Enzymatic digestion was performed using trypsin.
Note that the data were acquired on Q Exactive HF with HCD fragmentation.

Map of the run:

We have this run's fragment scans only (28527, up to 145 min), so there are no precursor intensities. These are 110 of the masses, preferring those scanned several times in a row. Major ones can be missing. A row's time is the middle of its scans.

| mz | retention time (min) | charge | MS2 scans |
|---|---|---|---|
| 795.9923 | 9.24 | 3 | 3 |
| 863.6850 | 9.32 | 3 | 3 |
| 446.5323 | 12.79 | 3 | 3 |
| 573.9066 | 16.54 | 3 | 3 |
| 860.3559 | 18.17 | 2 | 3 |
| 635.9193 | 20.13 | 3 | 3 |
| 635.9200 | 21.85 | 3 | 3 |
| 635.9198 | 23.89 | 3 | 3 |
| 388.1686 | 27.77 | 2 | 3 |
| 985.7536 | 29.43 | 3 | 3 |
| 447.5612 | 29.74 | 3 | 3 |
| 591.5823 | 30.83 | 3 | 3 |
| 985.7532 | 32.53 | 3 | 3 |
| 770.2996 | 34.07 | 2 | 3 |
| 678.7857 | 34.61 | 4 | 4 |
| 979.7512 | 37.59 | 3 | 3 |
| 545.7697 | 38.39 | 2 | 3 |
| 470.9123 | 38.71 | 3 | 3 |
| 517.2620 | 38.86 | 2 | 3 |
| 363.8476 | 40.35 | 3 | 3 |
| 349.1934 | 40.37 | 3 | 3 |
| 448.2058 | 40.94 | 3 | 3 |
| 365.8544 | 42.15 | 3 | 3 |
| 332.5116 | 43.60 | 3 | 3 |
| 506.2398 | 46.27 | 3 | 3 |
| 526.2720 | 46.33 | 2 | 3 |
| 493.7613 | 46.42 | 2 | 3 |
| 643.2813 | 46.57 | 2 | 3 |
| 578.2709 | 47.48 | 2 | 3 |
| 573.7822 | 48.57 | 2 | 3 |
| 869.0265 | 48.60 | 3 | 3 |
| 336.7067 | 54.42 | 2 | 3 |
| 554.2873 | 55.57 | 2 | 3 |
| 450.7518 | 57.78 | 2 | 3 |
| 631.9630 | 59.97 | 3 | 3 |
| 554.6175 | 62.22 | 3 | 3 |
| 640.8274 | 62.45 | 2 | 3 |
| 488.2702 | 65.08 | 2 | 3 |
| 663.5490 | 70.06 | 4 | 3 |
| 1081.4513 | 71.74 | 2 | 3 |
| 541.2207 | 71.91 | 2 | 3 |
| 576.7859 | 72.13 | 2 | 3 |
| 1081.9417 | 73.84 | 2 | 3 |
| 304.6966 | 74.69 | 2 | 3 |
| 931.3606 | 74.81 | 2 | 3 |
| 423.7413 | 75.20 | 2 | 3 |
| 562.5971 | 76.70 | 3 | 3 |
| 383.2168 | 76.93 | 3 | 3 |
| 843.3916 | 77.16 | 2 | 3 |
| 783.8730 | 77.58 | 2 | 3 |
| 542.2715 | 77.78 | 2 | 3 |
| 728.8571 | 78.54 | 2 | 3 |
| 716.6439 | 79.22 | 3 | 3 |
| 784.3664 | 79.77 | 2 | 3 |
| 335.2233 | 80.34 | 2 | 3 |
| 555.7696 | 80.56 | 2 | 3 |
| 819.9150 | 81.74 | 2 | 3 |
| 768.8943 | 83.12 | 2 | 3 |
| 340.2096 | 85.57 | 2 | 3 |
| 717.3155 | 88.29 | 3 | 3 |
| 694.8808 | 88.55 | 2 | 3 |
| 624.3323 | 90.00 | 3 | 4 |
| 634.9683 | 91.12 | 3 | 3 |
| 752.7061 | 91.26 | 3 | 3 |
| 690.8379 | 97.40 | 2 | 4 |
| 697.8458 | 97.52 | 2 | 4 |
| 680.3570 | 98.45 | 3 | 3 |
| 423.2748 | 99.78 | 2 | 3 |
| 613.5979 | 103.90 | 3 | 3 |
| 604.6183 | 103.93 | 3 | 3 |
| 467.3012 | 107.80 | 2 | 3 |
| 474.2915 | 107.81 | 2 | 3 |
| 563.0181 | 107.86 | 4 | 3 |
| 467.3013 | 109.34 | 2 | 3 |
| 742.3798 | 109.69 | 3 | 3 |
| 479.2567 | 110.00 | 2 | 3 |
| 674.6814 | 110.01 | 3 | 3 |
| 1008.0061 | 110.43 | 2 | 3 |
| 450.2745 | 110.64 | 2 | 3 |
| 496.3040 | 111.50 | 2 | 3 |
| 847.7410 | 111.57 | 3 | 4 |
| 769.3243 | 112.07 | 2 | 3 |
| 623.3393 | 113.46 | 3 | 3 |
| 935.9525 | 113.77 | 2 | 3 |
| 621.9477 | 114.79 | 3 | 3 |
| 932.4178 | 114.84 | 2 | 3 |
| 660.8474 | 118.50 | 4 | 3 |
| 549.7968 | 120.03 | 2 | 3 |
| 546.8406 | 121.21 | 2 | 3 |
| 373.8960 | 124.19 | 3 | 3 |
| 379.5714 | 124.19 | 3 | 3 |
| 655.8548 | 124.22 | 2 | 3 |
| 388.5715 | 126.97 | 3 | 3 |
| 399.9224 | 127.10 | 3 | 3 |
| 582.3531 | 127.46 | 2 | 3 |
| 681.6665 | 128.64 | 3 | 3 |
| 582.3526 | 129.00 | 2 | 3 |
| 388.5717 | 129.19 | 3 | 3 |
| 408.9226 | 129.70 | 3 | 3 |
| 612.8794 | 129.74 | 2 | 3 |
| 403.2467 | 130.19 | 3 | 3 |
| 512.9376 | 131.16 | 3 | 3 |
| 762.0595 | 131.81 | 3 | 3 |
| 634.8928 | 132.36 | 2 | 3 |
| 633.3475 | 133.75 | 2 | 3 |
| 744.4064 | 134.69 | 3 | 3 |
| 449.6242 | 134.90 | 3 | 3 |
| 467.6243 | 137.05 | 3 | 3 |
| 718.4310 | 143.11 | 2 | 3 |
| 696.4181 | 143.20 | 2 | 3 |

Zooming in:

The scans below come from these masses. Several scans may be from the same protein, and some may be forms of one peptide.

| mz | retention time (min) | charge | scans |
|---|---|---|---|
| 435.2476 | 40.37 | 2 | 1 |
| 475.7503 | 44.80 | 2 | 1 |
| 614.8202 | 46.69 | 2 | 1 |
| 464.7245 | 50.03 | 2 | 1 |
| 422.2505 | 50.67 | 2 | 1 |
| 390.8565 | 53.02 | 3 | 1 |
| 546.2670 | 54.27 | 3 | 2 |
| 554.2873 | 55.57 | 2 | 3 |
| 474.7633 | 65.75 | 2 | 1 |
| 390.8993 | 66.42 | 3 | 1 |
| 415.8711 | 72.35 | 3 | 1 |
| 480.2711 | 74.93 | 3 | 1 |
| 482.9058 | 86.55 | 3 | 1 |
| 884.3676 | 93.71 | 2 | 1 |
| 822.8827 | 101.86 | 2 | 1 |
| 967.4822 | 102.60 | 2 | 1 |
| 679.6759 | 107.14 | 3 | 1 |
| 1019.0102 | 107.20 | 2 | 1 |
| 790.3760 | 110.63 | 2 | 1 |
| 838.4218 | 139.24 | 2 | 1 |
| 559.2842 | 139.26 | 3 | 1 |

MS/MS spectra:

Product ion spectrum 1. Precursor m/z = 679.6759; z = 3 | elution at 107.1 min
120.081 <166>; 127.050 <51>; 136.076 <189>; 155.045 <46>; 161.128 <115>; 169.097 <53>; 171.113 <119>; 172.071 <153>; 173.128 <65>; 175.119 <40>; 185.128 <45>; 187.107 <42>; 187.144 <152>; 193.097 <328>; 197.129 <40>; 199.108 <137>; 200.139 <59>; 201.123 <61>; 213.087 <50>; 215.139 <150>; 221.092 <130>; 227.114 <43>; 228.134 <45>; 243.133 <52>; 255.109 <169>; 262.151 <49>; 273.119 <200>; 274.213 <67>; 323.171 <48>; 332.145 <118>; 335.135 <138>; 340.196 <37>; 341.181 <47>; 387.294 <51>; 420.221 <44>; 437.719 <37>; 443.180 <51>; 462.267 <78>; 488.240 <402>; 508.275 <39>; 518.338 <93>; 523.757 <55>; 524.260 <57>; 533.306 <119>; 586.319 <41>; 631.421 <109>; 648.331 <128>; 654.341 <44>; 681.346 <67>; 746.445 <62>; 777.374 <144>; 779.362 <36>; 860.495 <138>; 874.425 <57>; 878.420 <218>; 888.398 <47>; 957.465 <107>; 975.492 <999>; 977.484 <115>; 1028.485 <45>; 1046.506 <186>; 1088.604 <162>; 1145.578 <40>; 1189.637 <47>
Assignments: {"136.076": "immonium Y", "169.097": "internal-AP", "171.113": "internal-VA", "173.128": "internal-TV-CO", "175.119": "y1", "187.144": "internal-TL-CO", "193.097": "a2", "197.129": "internal-TL-H2O", "199.108": "internal-PT", "200.139": "internal-NI-CO", "201.123": "internal-TV", "215.139": "internal-TL", "221.092": "b2", "228.134": "internal-NI", "243.133": "internal-IE", "262.151": "y2", "335.135": "b3", "443.180": "internal-PTED", "462.267": "y4", "488.240": "y9^2", "523.757": "y10^2", "524.260": "y10^2 M+1", "533.306": "y5", "648.331": "y6", "777.374": "y7", "874.425": "b8-H2O", "878.420": "y8", "957.465": "y9-H2O", "1046.506": "y10", "1145.578": "y11"}
ID: GYNIETLTVAPTEDASLSR (confidence 99%)

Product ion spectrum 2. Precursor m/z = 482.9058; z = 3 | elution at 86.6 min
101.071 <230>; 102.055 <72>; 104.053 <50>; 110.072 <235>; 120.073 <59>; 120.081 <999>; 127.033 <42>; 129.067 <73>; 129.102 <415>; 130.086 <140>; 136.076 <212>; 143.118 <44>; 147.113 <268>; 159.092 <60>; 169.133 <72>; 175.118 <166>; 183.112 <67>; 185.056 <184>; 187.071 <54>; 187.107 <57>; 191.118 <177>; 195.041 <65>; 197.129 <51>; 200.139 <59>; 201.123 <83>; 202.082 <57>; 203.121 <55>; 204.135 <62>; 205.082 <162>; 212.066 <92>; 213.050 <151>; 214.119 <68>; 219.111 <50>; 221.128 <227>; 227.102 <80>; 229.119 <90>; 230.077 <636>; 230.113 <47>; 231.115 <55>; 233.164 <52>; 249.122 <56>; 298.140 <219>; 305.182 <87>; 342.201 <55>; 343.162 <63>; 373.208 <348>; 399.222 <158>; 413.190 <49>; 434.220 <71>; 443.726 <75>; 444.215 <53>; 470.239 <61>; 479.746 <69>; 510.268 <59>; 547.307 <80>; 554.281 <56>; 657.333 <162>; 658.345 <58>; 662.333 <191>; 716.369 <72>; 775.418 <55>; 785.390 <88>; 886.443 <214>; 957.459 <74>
Assignments: {"101.071": "immonium Q", "102.055": "immonium E", "110.072": "immonium H", "120.081": "immonium F", "129.102": "y1-H2O", "130.086": "y1-NH3", "147.113": "y1", "187.107": "y3^2", "191.118": "internal-FA-CO", "202.082": "a2", "212.066": "b2-H2O", "213.050": "b2-NH3", "219.111": "internal-FA", "227.102": "internal-PE", "230.077": "b2", "230.113": "internal-TQ", "343.162": "b3", "373.208": "y3", "413.190": "internal-QFH", "443.726": "y7^2", "470.239": "y8-H2O^2", "510.268": "y4", "657.333": "y5", "785.390": "y6", "886.443": "y7"}
ID: DNIFATQFHPEK (confidence 99%)

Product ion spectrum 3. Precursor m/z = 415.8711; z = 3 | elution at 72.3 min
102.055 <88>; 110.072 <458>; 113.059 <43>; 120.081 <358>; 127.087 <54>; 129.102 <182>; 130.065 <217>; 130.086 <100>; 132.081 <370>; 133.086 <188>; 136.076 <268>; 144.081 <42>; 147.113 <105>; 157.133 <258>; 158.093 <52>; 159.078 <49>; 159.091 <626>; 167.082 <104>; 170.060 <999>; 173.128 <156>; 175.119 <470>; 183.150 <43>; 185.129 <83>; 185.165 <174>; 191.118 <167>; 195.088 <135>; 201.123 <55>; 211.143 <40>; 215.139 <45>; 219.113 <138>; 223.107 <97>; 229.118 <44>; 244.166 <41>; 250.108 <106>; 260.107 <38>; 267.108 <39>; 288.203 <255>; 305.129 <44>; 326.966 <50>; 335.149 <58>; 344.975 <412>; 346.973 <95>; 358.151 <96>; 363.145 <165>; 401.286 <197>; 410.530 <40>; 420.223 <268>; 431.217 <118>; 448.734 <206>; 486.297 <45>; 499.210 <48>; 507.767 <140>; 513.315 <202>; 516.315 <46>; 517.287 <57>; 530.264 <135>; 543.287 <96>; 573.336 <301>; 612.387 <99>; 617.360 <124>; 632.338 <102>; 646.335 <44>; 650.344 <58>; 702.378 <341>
Assignments: {"102.055": "immonium E", "110.072": "immonium H", "136.076": "immonium Y", "158.093": "y1-NH3", "159.091": "immonium W", "175.119": "y1", "288.203": "y2", "358.151": "internal-YGH", "401.286": "y3", "420.223": "y7^2", "448.734": "y8^2", "516.315": "y4", "530.264": "y9^2", "573.336": "y5", "702.378": "y6"}
ID: WYGHEGDILR (confidence 99%)

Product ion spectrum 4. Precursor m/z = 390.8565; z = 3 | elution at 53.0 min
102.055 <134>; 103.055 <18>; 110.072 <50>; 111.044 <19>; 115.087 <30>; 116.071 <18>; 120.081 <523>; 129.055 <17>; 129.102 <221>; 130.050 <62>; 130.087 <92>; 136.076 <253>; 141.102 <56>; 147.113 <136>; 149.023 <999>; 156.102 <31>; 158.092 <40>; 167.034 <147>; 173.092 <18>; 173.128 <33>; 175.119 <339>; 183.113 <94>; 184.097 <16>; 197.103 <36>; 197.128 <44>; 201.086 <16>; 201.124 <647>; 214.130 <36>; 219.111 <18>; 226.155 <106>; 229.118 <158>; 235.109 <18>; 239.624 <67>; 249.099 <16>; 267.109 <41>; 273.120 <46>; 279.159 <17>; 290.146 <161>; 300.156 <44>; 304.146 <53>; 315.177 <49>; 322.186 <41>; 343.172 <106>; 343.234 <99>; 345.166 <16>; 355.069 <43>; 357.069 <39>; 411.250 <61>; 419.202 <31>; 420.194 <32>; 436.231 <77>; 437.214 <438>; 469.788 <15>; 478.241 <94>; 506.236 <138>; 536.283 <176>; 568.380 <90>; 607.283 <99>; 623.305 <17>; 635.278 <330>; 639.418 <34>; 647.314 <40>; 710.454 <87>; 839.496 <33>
Assignments: {"102.055": "immonium E", "120.081": "immonium F", "136.076": "immonium Y", "158.092": "y1-NH3", "175.119": "y1", "197.103": "b2-NH3", "214.130": "b2", "219.111": "y3^2", "273.120": "y2-NH3", "290.146": "y2", "315.177": "a3", "343.172": "b3", "419.202": "y3-H2O", "437.214": "y3", "478.241": "a4", "506.236": "b4", "536.283": "y4", "607.283": "a5", "635.278": "b5", "647.314": "y5-H2O"}
ID: GREYEVFDR (confidence 99%)

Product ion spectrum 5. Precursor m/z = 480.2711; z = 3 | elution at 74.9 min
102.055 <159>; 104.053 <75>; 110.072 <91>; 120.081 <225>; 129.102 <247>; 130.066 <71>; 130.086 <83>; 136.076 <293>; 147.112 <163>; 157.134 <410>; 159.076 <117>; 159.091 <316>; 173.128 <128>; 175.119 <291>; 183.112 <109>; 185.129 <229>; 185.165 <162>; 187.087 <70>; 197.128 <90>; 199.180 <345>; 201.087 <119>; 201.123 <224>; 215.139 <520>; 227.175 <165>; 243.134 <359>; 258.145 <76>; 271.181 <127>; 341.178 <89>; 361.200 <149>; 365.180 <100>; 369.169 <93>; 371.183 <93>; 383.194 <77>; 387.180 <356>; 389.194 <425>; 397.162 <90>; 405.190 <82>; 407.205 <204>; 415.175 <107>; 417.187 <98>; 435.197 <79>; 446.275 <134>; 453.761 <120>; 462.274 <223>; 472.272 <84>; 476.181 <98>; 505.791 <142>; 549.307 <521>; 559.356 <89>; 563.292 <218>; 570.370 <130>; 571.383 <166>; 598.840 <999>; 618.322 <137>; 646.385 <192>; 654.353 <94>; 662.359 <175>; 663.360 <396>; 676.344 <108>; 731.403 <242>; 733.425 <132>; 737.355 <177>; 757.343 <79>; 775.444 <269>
Assignments: {"102.055": "immonium E", "175.119": "y1", "215.139": "a2", "243.134": "b2", "271.181": "y4^2", "383.194": "internal-PGLD", "453.761": "y8-NH3^2", "462.274": "y8^2", "505.791": "y9^2", "549.307": "y10^2", "598.840": "y11^2", "654.353": "y12-H2O^2", "663.360": "y12^2"}
ID: LEVSSPGLDRPLR (confidence 99%)

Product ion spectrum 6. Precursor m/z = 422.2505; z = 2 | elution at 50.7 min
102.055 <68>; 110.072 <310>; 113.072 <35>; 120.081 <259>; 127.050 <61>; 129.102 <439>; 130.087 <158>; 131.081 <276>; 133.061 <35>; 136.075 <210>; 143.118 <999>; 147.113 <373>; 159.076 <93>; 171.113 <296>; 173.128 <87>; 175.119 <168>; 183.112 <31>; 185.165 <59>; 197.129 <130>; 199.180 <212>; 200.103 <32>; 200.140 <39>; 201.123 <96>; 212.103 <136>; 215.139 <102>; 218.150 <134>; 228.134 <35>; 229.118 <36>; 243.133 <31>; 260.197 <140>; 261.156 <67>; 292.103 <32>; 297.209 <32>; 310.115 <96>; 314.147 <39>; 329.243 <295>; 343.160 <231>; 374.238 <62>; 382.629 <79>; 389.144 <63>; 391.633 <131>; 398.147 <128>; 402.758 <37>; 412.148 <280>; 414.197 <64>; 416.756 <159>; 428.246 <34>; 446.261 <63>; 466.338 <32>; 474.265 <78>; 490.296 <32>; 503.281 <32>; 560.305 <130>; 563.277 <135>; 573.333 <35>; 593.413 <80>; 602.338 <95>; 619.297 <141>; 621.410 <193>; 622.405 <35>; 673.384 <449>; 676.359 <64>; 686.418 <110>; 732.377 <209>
Assignments: {"129.102": "y1-H2O", "130.087": "y1-NH3", "143.118": "a2", "147.113": "y1", "171.113": "b2", "200.140": "y2-H2O", "201.123": "y2-NH3", "218.150": "y2", "343.160": "internal-LND", "414.197": "internal-NDIA", "428.246": "y4-H2O", "446.261": "y4", "560.305": "y5", "673.384": "y6"}
ID: AVLNDIAK (confidence 98%)

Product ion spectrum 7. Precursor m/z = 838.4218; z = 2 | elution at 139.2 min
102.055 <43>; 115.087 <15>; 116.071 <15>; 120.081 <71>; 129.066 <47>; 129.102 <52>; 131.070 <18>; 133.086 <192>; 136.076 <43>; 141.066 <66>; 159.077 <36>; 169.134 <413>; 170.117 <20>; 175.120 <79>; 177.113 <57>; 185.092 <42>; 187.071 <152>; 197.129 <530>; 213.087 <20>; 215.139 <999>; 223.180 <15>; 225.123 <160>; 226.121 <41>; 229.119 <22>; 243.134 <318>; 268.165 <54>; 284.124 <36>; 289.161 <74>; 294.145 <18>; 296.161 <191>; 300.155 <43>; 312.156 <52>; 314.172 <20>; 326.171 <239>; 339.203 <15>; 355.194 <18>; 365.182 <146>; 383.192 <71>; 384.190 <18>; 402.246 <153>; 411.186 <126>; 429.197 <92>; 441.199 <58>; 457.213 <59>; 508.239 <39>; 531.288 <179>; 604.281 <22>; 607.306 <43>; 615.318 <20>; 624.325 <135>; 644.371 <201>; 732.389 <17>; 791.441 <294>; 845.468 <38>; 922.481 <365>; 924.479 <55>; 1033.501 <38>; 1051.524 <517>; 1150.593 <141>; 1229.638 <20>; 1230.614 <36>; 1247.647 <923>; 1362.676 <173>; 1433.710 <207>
Assignments: {"102.055": "a1", "120.081": "immonium F", "159.077": "internal-AD-CO", "169.134": "internal-PV-CO", "175.120": "y1", "185.092": "internal-DP-CO", "187.071": "internal-AD", "197.129": "internal-PV", "213.087": "internal-DP", "215.139": "a2", "225.123": "b2-H2O", "229.119": "internal-VE", "243.134": "b2", "284.124": "internal-ADP", "289.161": "y2", "296.161": "b3-H2O", "300.155": "internal-IAD", "312.156": "internal-DPV", "314.172": "b3", "326.171": "internal-PVE", "383.192": "internal-ADPV", "402.246": "y3", "411.186": "b4-H2O", "429.197": "b4", "441.199": "internal-DPVE", "457.213": "internal-PVEM", "508.239": "b5-H2O", "531.288": "y4", "604.281": "internal-PVEMF", "607.306": "b6-H2O", "615.318": "y10-H2O^2", "624.325": "y10^2", "644.371": "y5", "791.441": "y6", "922.481": "y7", "1051.524": "y8", "1150.593": "y9", "1229.638": "y10-H2O", "1230.614": "y10-NH3", "1247.647": "y10", "1362.676": "y11", "1433.710": "y12"}
ID: EIADPVEMFLELNR (confidence 99%)

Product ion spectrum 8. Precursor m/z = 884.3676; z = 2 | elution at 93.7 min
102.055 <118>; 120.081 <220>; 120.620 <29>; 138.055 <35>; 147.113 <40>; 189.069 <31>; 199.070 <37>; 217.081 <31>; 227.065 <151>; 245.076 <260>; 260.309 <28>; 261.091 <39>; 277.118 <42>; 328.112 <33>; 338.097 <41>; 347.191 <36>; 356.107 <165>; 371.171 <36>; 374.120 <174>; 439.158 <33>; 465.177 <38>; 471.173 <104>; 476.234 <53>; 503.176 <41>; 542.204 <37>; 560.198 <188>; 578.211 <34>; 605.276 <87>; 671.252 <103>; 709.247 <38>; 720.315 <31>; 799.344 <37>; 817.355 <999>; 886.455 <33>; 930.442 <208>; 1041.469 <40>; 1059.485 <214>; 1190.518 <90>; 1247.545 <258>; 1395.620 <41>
Assignments: {"102.055": "a1", "120.081": "immonium F", "147.113": "y1", "189.069": "internal-GM", "217.081": "a2", "227.065": "b2-H2O", "245.076": "b2", "261.091": "internal-ME", "277.118": "internal-EF", "347.191": "y3", "356.107": "b3-H2O", "374.120": "b3", "465.177": "internal-EFGM", "471.173": "internal-PDEE", "476.234": "y4", "503.176": "b4-H2O", "560.198": "b5-H2O", "578.211": "b5", "605.276": "y5", "671.252": "internal-PDEEAE", "709.247": "b6", "799.344": "y7-H2O", "817.355": "y7", "930.442": "y8", "1041.469": "y9-H2O", "1059.485": "y9", "1190.518": "y10", "1247.545": "y11"}
ID: EDEFGMEIPDEEAEK (confidence 99%)

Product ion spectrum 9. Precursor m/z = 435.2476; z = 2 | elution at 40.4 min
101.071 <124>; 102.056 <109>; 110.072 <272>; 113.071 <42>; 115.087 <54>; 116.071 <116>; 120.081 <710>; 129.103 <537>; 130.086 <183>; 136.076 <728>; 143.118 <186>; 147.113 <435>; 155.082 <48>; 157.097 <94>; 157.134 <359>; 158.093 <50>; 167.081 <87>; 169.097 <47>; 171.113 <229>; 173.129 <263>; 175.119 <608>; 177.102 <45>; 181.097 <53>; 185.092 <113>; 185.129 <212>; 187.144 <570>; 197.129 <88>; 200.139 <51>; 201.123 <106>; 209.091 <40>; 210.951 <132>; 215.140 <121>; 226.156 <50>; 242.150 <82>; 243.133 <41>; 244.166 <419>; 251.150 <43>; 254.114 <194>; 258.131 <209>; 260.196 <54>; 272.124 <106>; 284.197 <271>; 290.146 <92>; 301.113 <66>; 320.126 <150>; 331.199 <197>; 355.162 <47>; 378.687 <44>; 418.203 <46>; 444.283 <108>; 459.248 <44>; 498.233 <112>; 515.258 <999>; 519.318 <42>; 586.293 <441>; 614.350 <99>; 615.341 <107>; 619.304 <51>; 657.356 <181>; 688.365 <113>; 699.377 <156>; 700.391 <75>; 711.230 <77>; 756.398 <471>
Assignments: {"101.071": "immonium Q", "143.118": "a2", "158.093": "y1-NH3", "171.113": "b2", "175.119": "y1", "242.150": "internal-GLA", "258.131": "y4^2", "284.197": "b3", "290.146": "y2", "418.203": "y3", "498.233": "y4-NH3", "515.258": "y4", "586.293": "y5", "699.377": "y6", "756.398": "y7"}
ID: LGLAPQDR (confidence 99%)

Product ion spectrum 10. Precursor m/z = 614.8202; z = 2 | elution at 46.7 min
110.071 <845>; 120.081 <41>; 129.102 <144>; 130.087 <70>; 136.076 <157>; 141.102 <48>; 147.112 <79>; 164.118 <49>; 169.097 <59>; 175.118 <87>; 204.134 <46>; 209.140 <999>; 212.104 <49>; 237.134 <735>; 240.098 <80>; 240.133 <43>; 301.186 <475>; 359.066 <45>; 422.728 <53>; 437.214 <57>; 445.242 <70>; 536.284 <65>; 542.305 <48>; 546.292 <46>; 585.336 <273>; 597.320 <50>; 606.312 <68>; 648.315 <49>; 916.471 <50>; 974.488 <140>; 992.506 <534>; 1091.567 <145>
Assignments: {"110.071": "immonium H", "120.081": "immonium F", "129.102": "y1-H2O", "130.087": "y1-NH3", "147.112": "y1", "204.134": "y2", "209.140": "a2", "237.134": "b2", "301.186": "y3", "437.214": "b4", "445.242": "y5", "536.284": "b5", "546.292": "y6", "606.312": "prec-NH3^2", "974.488": "y10-H2O", "992.506": "y10", "1091.567": "y11"}
ID: HVAEVFTGSPGK (confidence 99%)

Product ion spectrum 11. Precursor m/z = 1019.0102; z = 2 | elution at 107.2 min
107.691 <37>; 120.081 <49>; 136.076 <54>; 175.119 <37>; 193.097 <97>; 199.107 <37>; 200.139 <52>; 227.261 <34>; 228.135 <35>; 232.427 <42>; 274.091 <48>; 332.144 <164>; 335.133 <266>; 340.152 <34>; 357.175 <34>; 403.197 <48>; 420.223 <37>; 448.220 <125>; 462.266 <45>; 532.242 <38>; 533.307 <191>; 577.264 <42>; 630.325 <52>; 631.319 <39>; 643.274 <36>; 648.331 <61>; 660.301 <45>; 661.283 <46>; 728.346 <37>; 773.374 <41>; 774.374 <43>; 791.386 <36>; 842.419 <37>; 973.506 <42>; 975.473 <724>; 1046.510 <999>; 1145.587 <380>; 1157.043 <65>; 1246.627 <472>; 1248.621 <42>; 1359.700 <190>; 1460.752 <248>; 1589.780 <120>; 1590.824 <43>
The same neutral mass as scan 1, in a different charge state and at about the same time. The peaks in common include that scan's b3, y1, y4, y5, y6, y10 and y11.
Assignments: {"136.076": "immonium Y", "175.119": "y1", "193.097": "a2", "199.107": "internal-PT", "200.139": "internal-NI-CO", "228.135": "internal-NI", "335.133": "b3", "357.175": "internal-NIE", "420.223": "a4", "448.220": "b4", "462.266": "y4", "533.307": "y5", "577.264": "b5", "630.325": "y6-H2O", "648.331": "y6", "660.301": "b6-H2O", "661.283": "b6-NH3", "773.374": "b7-H2O", "774.374": "b7-NH3", "791.386": "b7", "973.506": "b9-H2O", "975.473": "y9", "1046.510": "y10", "1145.587": "y11", "1246.627": "y12", "1359.700": "y13", "1460.752": "y14", "1589.780": "y15"}
ID: GYNIETLTVAPTEDASLSR (confidence 99%)

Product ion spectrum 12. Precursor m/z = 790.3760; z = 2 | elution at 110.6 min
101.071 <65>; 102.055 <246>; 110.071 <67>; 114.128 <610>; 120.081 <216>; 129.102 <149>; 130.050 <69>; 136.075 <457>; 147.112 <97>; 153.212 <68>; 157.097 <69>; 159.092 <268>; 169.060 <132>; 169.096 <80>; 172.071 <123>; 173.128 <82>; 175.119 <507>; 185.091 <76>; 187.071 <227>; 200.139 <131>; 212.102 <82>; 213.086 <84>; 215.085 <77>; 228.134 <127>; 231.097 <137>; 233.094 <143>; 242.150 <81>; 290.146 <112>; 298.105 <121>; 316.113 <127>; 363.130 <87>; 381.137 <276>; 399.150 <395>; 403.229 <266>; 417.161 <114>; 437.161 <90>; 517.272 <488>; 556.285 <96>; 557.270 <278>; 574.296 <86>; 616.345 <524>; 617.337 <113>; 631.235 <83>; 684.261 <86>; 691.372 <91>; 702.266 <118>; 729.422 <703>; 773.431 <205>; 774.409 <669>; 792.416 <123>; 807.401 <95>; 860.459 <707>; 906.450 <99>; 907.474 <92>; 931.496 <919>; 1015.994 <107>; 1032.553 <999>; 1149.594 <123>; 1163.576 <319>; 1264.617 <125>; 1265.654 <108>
Assignments: {"102.055": "a1", "169.060": "b2-H2O", "175.119": "y1", "187.071": "b2", "200.139": "internal-NI-CO", "213.086": "internal-ET-H2O", "215.085": "internal-TM-H2O", "228.134": "internal-NI", "231.097": "internal-ET", "233.094": "internal-TM", "290.146": "y2", "298.105": "b3-H2O", "316.113": "b3", "399.150": "b4-H2O", "403.229": "y3", "417.161": "b4", "517.272": "y4", "616.345": "y5", "631.235": "b6-H2O", "702.266": "b7-H2O", "729.422": "y6", "860.459": "y7", "931.496": "y8", "1032.553": "y9", "1163.576": "y10", "1264.617": "y11"}
ID: EGETMTAMIVNIDR (confidence 99%)

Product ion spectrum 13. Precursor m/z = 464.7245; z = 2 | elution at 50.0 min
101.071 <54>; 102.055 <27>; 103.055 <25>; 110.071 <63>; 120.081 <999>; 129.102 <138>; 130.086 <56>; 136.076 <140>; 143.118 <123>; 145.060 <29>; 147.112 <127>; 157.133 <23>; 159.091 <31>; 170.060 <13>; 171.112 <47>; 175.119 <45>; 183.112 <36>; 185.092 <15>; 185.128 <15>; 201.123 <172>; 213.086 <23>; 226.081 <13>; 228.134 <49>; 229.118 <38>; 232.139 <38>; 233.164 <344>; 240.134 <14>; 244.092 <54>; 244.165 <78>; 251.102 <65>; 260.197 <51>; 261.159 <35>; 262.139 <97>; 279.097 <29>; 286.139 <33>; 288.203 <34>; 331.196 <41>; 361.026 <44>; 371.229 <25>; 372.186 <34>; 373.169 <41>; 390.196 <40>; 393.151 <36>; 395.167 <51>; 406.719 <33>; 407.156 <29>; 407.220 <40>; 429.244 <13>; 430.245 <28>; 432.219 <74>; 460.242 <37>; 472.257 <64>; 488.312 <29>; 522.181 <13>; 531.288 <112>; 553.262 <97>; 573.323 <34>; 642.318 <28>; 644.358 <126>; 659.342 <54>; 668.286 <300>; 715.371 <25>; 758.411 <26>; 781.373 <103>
Assignments: {"101.071": "immonium Q", "120.081": "immonium F", "129.102": "y1-H2O", "130.086": "y1-NH3", "136.076": "immonium Y", "147.112": "y1", "201.123": "internal-LD-CO", "229.118": "internal-LD", "233.164": "a2", "244.092": "internal-QD", "251.102": "internal-DY-CO", "261.159": "b2", "262.139": "y2", "279.097": "internal-DY", "372.186": "y3-H2O", "373.169": "y3-NH3", "390.196": "y3", "407.156": "internal-DYQ", "522.181": "internal-DYQD", "553.262": "y4", "668.286": "y5", "781.373": "y6"}
ID: FLDYQDK (confidence 99%)

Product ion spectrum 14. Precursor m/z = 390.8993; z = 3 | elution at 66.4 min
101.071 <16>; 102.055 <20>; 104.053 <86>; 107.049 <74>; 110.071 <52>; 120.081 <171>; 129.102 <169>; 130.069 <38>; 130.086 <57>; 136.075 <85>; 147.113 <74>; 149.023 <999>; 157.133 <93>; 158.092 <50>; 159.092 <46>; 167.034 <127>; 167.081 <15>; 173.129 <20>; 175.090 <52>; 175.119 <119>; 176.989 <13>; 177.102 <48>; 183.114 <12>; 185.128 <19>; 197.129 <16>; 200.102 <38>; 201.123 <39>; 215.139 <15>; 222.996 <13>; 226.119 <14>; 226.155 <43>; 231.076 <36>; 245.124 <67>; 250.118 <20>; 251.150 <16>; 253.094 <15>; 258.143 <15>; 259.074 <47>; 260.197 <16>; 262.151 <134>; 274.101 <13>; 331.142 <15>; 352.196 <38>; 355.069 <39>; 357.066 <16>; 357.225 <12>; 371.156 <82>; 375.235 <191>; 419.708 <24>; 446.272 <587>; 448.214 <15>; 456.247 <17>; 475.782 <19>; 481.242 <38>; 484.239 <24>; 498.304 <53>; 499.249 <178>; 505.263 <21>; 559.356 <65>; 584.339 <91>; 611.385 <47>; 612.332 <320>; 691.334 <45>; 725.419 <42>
Assignments: {"158.092": "y1-NH3", "175.119": "y1", "226.155": "b2", "245.124": "y2-NH3", "262.151": "y2", "274.101": "internal-TGD", "357.225": "y3-H2O", "371.156": "internal-PTGD", "375.235": "y3", "446.272": "y4", "481.242": "b5-H2O", "484.239": "internal-PTGDI", "499.249": "b5", "559.356": "y5", "584.339": "a6", "612.332": "b6", "725.419": "b7"}
ID: KPTGDILAISR (confidence 99%)

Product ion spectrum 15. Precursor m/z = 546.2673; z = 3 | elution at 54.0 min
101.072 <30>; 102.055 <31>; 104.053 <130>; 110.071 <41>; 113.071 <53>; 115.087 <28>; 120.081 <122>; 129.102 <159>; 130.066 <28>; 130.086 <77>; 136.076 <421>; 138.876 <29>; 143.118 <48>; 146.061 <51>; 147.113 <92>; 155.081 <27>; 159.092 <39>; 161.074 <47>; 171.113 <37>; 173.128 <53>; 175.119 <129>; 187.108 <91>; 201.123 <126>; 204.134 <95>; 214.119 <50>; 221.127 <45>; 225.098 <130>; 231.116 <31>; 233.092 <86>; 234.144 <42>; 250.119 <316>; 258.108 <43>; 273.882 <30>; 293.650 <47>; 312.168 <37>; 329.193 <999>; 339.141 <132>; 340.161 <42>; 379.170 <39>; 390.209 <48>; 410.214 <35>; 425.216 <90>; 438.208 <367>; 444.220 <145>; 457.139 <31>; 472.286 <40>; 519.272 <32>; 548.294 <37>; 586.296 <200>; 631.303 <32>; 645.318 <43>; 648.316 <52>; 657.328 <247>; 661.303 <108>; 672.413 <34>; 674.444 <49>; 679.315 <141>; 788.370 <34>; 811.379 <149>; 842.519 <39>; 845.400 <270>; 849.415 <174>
Assignments: none
ID: unidentified

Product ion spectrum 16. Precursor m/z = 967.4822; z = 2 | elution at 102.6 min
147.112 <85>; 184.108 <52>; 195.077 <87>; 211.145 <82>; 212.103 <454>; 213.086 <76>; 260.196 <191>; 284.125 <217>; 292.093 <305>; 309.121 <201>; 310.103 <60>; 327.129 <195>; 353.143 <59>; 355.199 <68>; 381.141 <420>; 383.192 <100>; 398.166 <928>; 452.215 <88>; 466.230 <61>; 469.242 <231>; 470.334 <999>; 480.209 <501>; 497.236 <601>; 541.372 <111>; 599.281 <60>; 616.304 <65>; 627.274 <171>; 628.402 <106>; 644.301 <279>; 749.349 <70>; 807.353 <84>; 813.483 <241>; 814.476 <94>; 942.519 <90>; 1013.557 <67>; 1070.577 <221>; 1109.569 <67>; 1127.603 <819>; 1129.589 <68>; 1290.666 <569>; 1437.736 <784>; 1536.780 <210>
Assignments: none
ID: not identified

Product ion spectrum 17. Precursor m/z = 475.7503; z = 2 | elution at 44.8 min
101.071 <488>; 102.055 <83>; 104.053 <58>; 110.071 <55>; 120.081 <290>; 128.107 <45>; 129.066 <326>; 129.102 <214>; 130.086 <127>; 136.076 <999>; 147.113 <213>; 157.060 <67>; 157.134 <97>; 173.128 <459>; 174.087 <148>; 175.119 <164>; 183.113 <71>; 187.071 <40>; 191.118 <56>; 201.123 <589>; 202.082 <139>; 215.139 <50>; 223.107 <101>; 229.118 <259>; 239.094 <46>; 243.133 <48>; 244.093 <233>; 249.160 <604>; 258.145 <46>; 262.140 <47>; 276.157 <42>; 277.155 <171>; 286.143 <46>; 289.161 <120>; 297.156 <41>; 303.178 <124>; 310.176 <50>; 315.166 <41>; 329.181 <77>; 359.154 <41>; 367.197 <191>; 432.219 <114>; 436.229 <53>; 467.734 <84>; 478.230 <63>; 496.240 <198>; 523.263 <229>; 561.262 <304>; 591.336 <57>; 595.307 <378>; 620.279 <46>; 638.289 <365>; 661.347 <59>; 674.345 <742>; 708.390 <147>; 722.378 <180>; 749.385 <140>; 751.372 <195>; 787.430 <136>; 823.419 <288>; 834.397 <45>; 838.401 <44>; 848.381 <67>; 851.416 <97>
Assignments: {"101.071": "immonium Q", "102.055": "immonium E", "136.076": "immonium Y", "175.119": "y1", "249.160": "a2", "277.155": "b2", "303.178": "y2", "432.219": "y3", "561.262": "y4", "674.345": "y5", "787.430": "y6"}
ID: YLIEEQR (confidence 99%)
Likely interfering peptide: GADIVEGYK/2 at m/z 476.24, with b2 129.066, y1 147.113, b3 244.093, y2 310.176, y3 367.197, y4 496.240, y5 595.307, y6 708.390, y7 823.419

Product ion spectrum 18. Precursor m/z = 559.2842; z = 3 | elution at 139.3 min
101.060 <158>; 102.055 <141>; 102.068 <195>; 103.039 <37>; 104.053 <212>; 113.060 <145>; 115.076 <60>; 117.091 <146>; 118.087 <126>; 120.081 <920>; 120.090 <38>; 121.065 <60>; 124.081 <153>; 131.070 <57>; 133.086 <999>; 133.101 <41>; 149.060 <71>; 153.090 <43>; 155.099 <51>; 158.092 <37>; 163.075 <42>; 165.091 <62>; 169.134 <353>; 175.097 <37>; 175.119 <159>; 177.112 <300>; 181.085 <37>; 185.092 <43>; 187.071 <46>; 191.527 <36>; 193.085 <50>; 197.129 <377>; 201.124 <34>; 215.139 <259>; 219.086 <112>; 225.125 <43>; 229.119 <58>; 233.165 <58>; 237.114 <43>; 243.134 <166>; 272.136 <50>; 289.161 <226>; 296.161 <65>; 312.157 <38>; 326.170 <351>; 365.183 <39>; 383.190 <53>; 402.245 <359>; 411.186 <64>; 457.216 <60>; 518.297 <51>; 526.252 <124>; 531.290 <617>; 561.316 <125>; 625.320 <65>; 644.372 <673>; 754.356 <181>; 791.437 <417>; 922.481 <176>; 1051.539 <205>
Same neutral mass as scan 7, at another charge and at about the same time. Recurring here: that scan's y1, y2, y3, y4, y5, y6, y7 and y8.
Assignments: {"102.055": "a1", "104.053": "immonium M", "120.081": "immonium F", "158.092": "y1-NH3", "169.134": "internal-PV-CO", "175.119": "y1", "187.071": "internal-AD", "197.129": "internal-PV", "201.124": "internal-VE-CO", "215.139": "a2", "225.125": "b2-H2O", "229.119": "internal-VE", "243.134": "b2", "272.136": "y2-NH3", "289.161": "y2", "296.161": "b3-H2O", "312.157": "internal-DPV", "326.170": "internal-PVE", "383.190": "internal-ADPV", "402.245": "y3", "411.186": "b4-H2O", "526.252": "b5", "531.290": "y4", "625.320": "b6", "644.372": "y5", "754.356": "b7", "791.437": "y6", "922.481": "y7", "1051.539": "y8"}
ID: EIADPVEMFLELNR (confidence 99%)

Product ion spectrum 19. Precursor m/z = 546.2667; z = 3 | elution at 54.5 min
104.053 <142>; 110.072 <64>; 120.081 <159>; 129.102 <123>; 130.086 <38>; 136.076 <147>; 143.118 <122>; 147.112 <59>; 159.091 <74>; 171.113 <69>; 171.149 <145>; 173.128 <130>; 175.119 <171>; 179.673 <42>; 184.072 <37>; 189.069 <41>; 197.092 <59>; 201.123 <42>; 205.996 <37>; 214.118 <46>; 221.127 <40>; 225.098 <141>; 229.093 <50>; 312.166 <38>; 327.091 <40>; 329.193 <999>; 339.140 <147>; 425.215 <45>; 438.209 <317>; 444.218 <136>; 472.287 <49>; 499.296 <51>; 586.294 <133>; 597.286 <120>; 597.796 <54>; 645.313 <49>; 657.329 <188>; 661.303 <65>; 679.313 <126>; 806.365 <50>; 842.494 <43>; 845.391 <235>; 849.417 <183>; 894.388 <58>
Assignments: none
ID: none found

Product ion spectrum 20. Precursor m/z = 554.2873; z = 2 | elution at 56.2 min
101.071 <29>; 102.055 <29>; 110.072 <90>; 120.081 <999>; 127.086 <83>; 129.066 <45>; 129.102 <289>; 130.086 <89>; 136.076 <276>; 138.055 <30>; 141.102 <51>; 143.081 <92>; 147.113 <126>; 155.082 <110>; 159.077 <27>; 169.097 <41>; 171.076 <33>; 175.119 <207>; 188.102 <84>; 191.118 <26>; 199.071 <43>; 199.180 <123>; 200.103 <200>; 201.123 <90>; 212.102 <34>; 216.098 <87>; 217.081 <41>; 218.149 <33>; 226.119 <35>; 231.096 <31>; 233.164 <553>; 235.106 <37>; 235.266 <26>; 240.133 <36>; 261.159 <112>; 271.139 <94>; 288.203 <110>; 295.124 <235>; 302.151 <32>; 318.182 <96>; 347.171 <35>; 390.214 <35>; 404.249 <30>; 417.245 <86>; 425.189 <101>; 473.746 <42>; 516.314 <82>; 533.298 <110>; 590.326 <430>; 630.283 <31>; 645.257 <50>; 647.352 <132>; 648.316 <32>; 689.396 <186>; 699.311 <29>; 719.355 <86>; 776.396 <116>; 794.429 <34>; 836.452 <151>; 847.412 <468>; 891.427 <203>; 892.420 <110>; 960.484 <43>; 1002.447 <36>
Assignments: {"102.055": "immonium E", "120.081": "immonium F", "129.102": "y1-H2O", "130.086": "y1-NH3", "147.113": "y1", "200.103": "internal-GAA", "201.123": "y2-NH3", "218.149": "y2", "233.164": "a2", "261.159": "b2", "318.182": "b3", "404.249": "y4", "533.298": "y5", "648.316": "y6", "719.355": "y7", "847.412": "y9"}
ID: FLGAADESVAK (confidence 99%)

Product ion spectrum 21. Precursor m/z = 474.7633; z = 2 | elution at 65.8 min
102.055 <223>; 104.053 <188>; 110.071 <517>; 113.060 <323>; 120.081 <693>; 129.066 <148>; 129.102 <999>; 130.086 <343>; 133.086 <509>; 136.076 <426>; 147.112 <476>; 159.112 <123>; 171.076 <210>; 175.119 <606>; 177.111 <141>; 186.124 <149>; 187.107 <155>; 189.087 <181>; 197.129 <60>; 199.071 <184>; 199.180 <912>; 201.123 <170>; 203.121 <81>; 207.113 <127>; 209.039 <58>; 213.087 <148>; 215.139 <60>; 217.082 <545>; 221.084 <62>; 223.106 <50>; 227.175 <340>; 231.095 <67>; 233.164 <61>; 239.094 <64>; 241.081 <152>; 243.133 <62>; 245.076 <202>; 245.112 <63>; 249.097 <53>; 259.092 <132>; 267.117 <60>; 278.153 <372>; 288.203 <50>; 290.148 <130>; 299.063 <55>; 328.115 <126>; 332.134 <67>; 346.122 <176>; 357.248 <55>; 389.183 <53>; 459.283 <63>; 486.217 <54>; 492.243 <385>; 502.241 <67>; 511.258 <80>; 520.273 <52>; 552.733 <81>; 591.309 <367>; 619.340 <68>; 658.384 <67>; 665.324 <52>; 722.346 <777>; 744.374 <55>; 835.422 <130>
Assignments: {"104.053": "immonium M", "175.119": "y1", "199.180": "a2", "227.175": "b2", "290.148": "y2", "492.243": "y4", "591.309": "y5", "722.346": "y6", "835.422": "y7"}
ID: LLMVTTDR (confidence 95%)

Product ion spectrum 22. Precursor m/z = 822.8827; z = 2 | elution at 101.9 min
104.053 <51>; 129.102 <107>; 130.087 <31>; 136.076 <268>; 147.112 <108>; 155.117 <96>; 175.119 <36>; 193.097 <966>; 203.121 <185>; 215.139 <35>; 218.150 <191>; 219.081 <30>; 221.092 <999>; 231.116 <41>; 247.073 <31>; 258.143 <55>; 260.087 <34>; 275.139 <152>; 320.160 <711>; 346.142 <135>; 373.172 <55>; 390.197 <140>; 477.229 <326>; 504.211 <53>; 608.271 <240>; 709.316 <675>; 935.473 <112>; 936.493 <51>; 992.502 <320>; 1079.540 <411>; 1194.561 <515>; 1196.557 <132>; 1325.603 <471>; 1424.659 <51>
Assignments: {"104.053": "immonium M", "129.102": "y1-H2O", "130.087": "y1-NH3", "136.076": "immonium Y", "147.112": "y1", "193.097": "a2", "203.121": "internal-VM-CO", "215.139": "internal-IT", "218.150": "y2", "219.081": "internal-MS", "221.092": "b2", "231.116": "internal-VM", "247.073": "internal-MD", "258.143": "internal-SGL", "260.087": "internal-DSG", "320.160": "b3", "346.142": "internal-VMD", "373.172": "y4-NH3", "390.197": "y4", "477.229": "y5", "608.271": "y6", "709.316": "y7", "935.473": "y9", "992.502": "y10", "1079.540": "y11", "1194.561": "y12", "1325.603": "y13", "1424.659": "y14"}
ID: GYVMDSGLITMSGDAK (confidence 99%)

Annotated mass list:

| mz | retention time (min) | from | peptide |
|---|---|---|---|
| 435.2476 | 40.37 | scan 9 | LGLAPQDR |
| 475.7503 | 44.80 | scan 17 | YLIEEQR |
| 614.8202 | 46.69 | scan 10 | HVAEVFTGSPGK |
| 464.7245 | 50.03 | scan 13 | FLDYQDK |
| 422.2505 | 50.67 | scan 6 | AVLNDIAK |
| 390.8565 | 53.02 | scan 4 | GREYEVFDR |
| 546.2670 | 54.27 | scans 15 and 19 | not assigned |
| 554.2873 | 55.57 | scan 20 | FLGAADESVAK |
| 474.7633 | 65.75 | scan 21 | LLMVTTDR |
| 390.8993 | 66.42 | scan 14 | KPTGDILAISR |
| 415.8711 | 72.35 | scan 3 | WYGHEGDILR |
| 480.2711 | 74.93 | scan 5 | LEVSSPGLDRPLR |
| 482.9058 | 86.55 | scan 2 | DNIFATQFHPEK |
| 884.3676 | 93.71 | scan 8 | EDEFGMEIPDEEAEK |
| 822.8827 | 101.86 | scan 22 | GYVMDSGLITMSGDAK |
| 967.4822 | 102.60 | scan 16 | not assigned |
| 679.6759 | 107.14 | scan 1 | GYNIETLTVAPTEDASLSR |
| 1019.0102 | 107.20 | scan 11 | GYNIETLTVAPTEDASLSR |
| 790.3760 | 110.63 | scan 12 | EGETMTAMIVNIDR |
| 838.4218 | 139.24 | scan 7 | EIADPVEMFLELNR |
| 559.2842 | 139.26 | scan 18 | EIADPVEMFLELNR |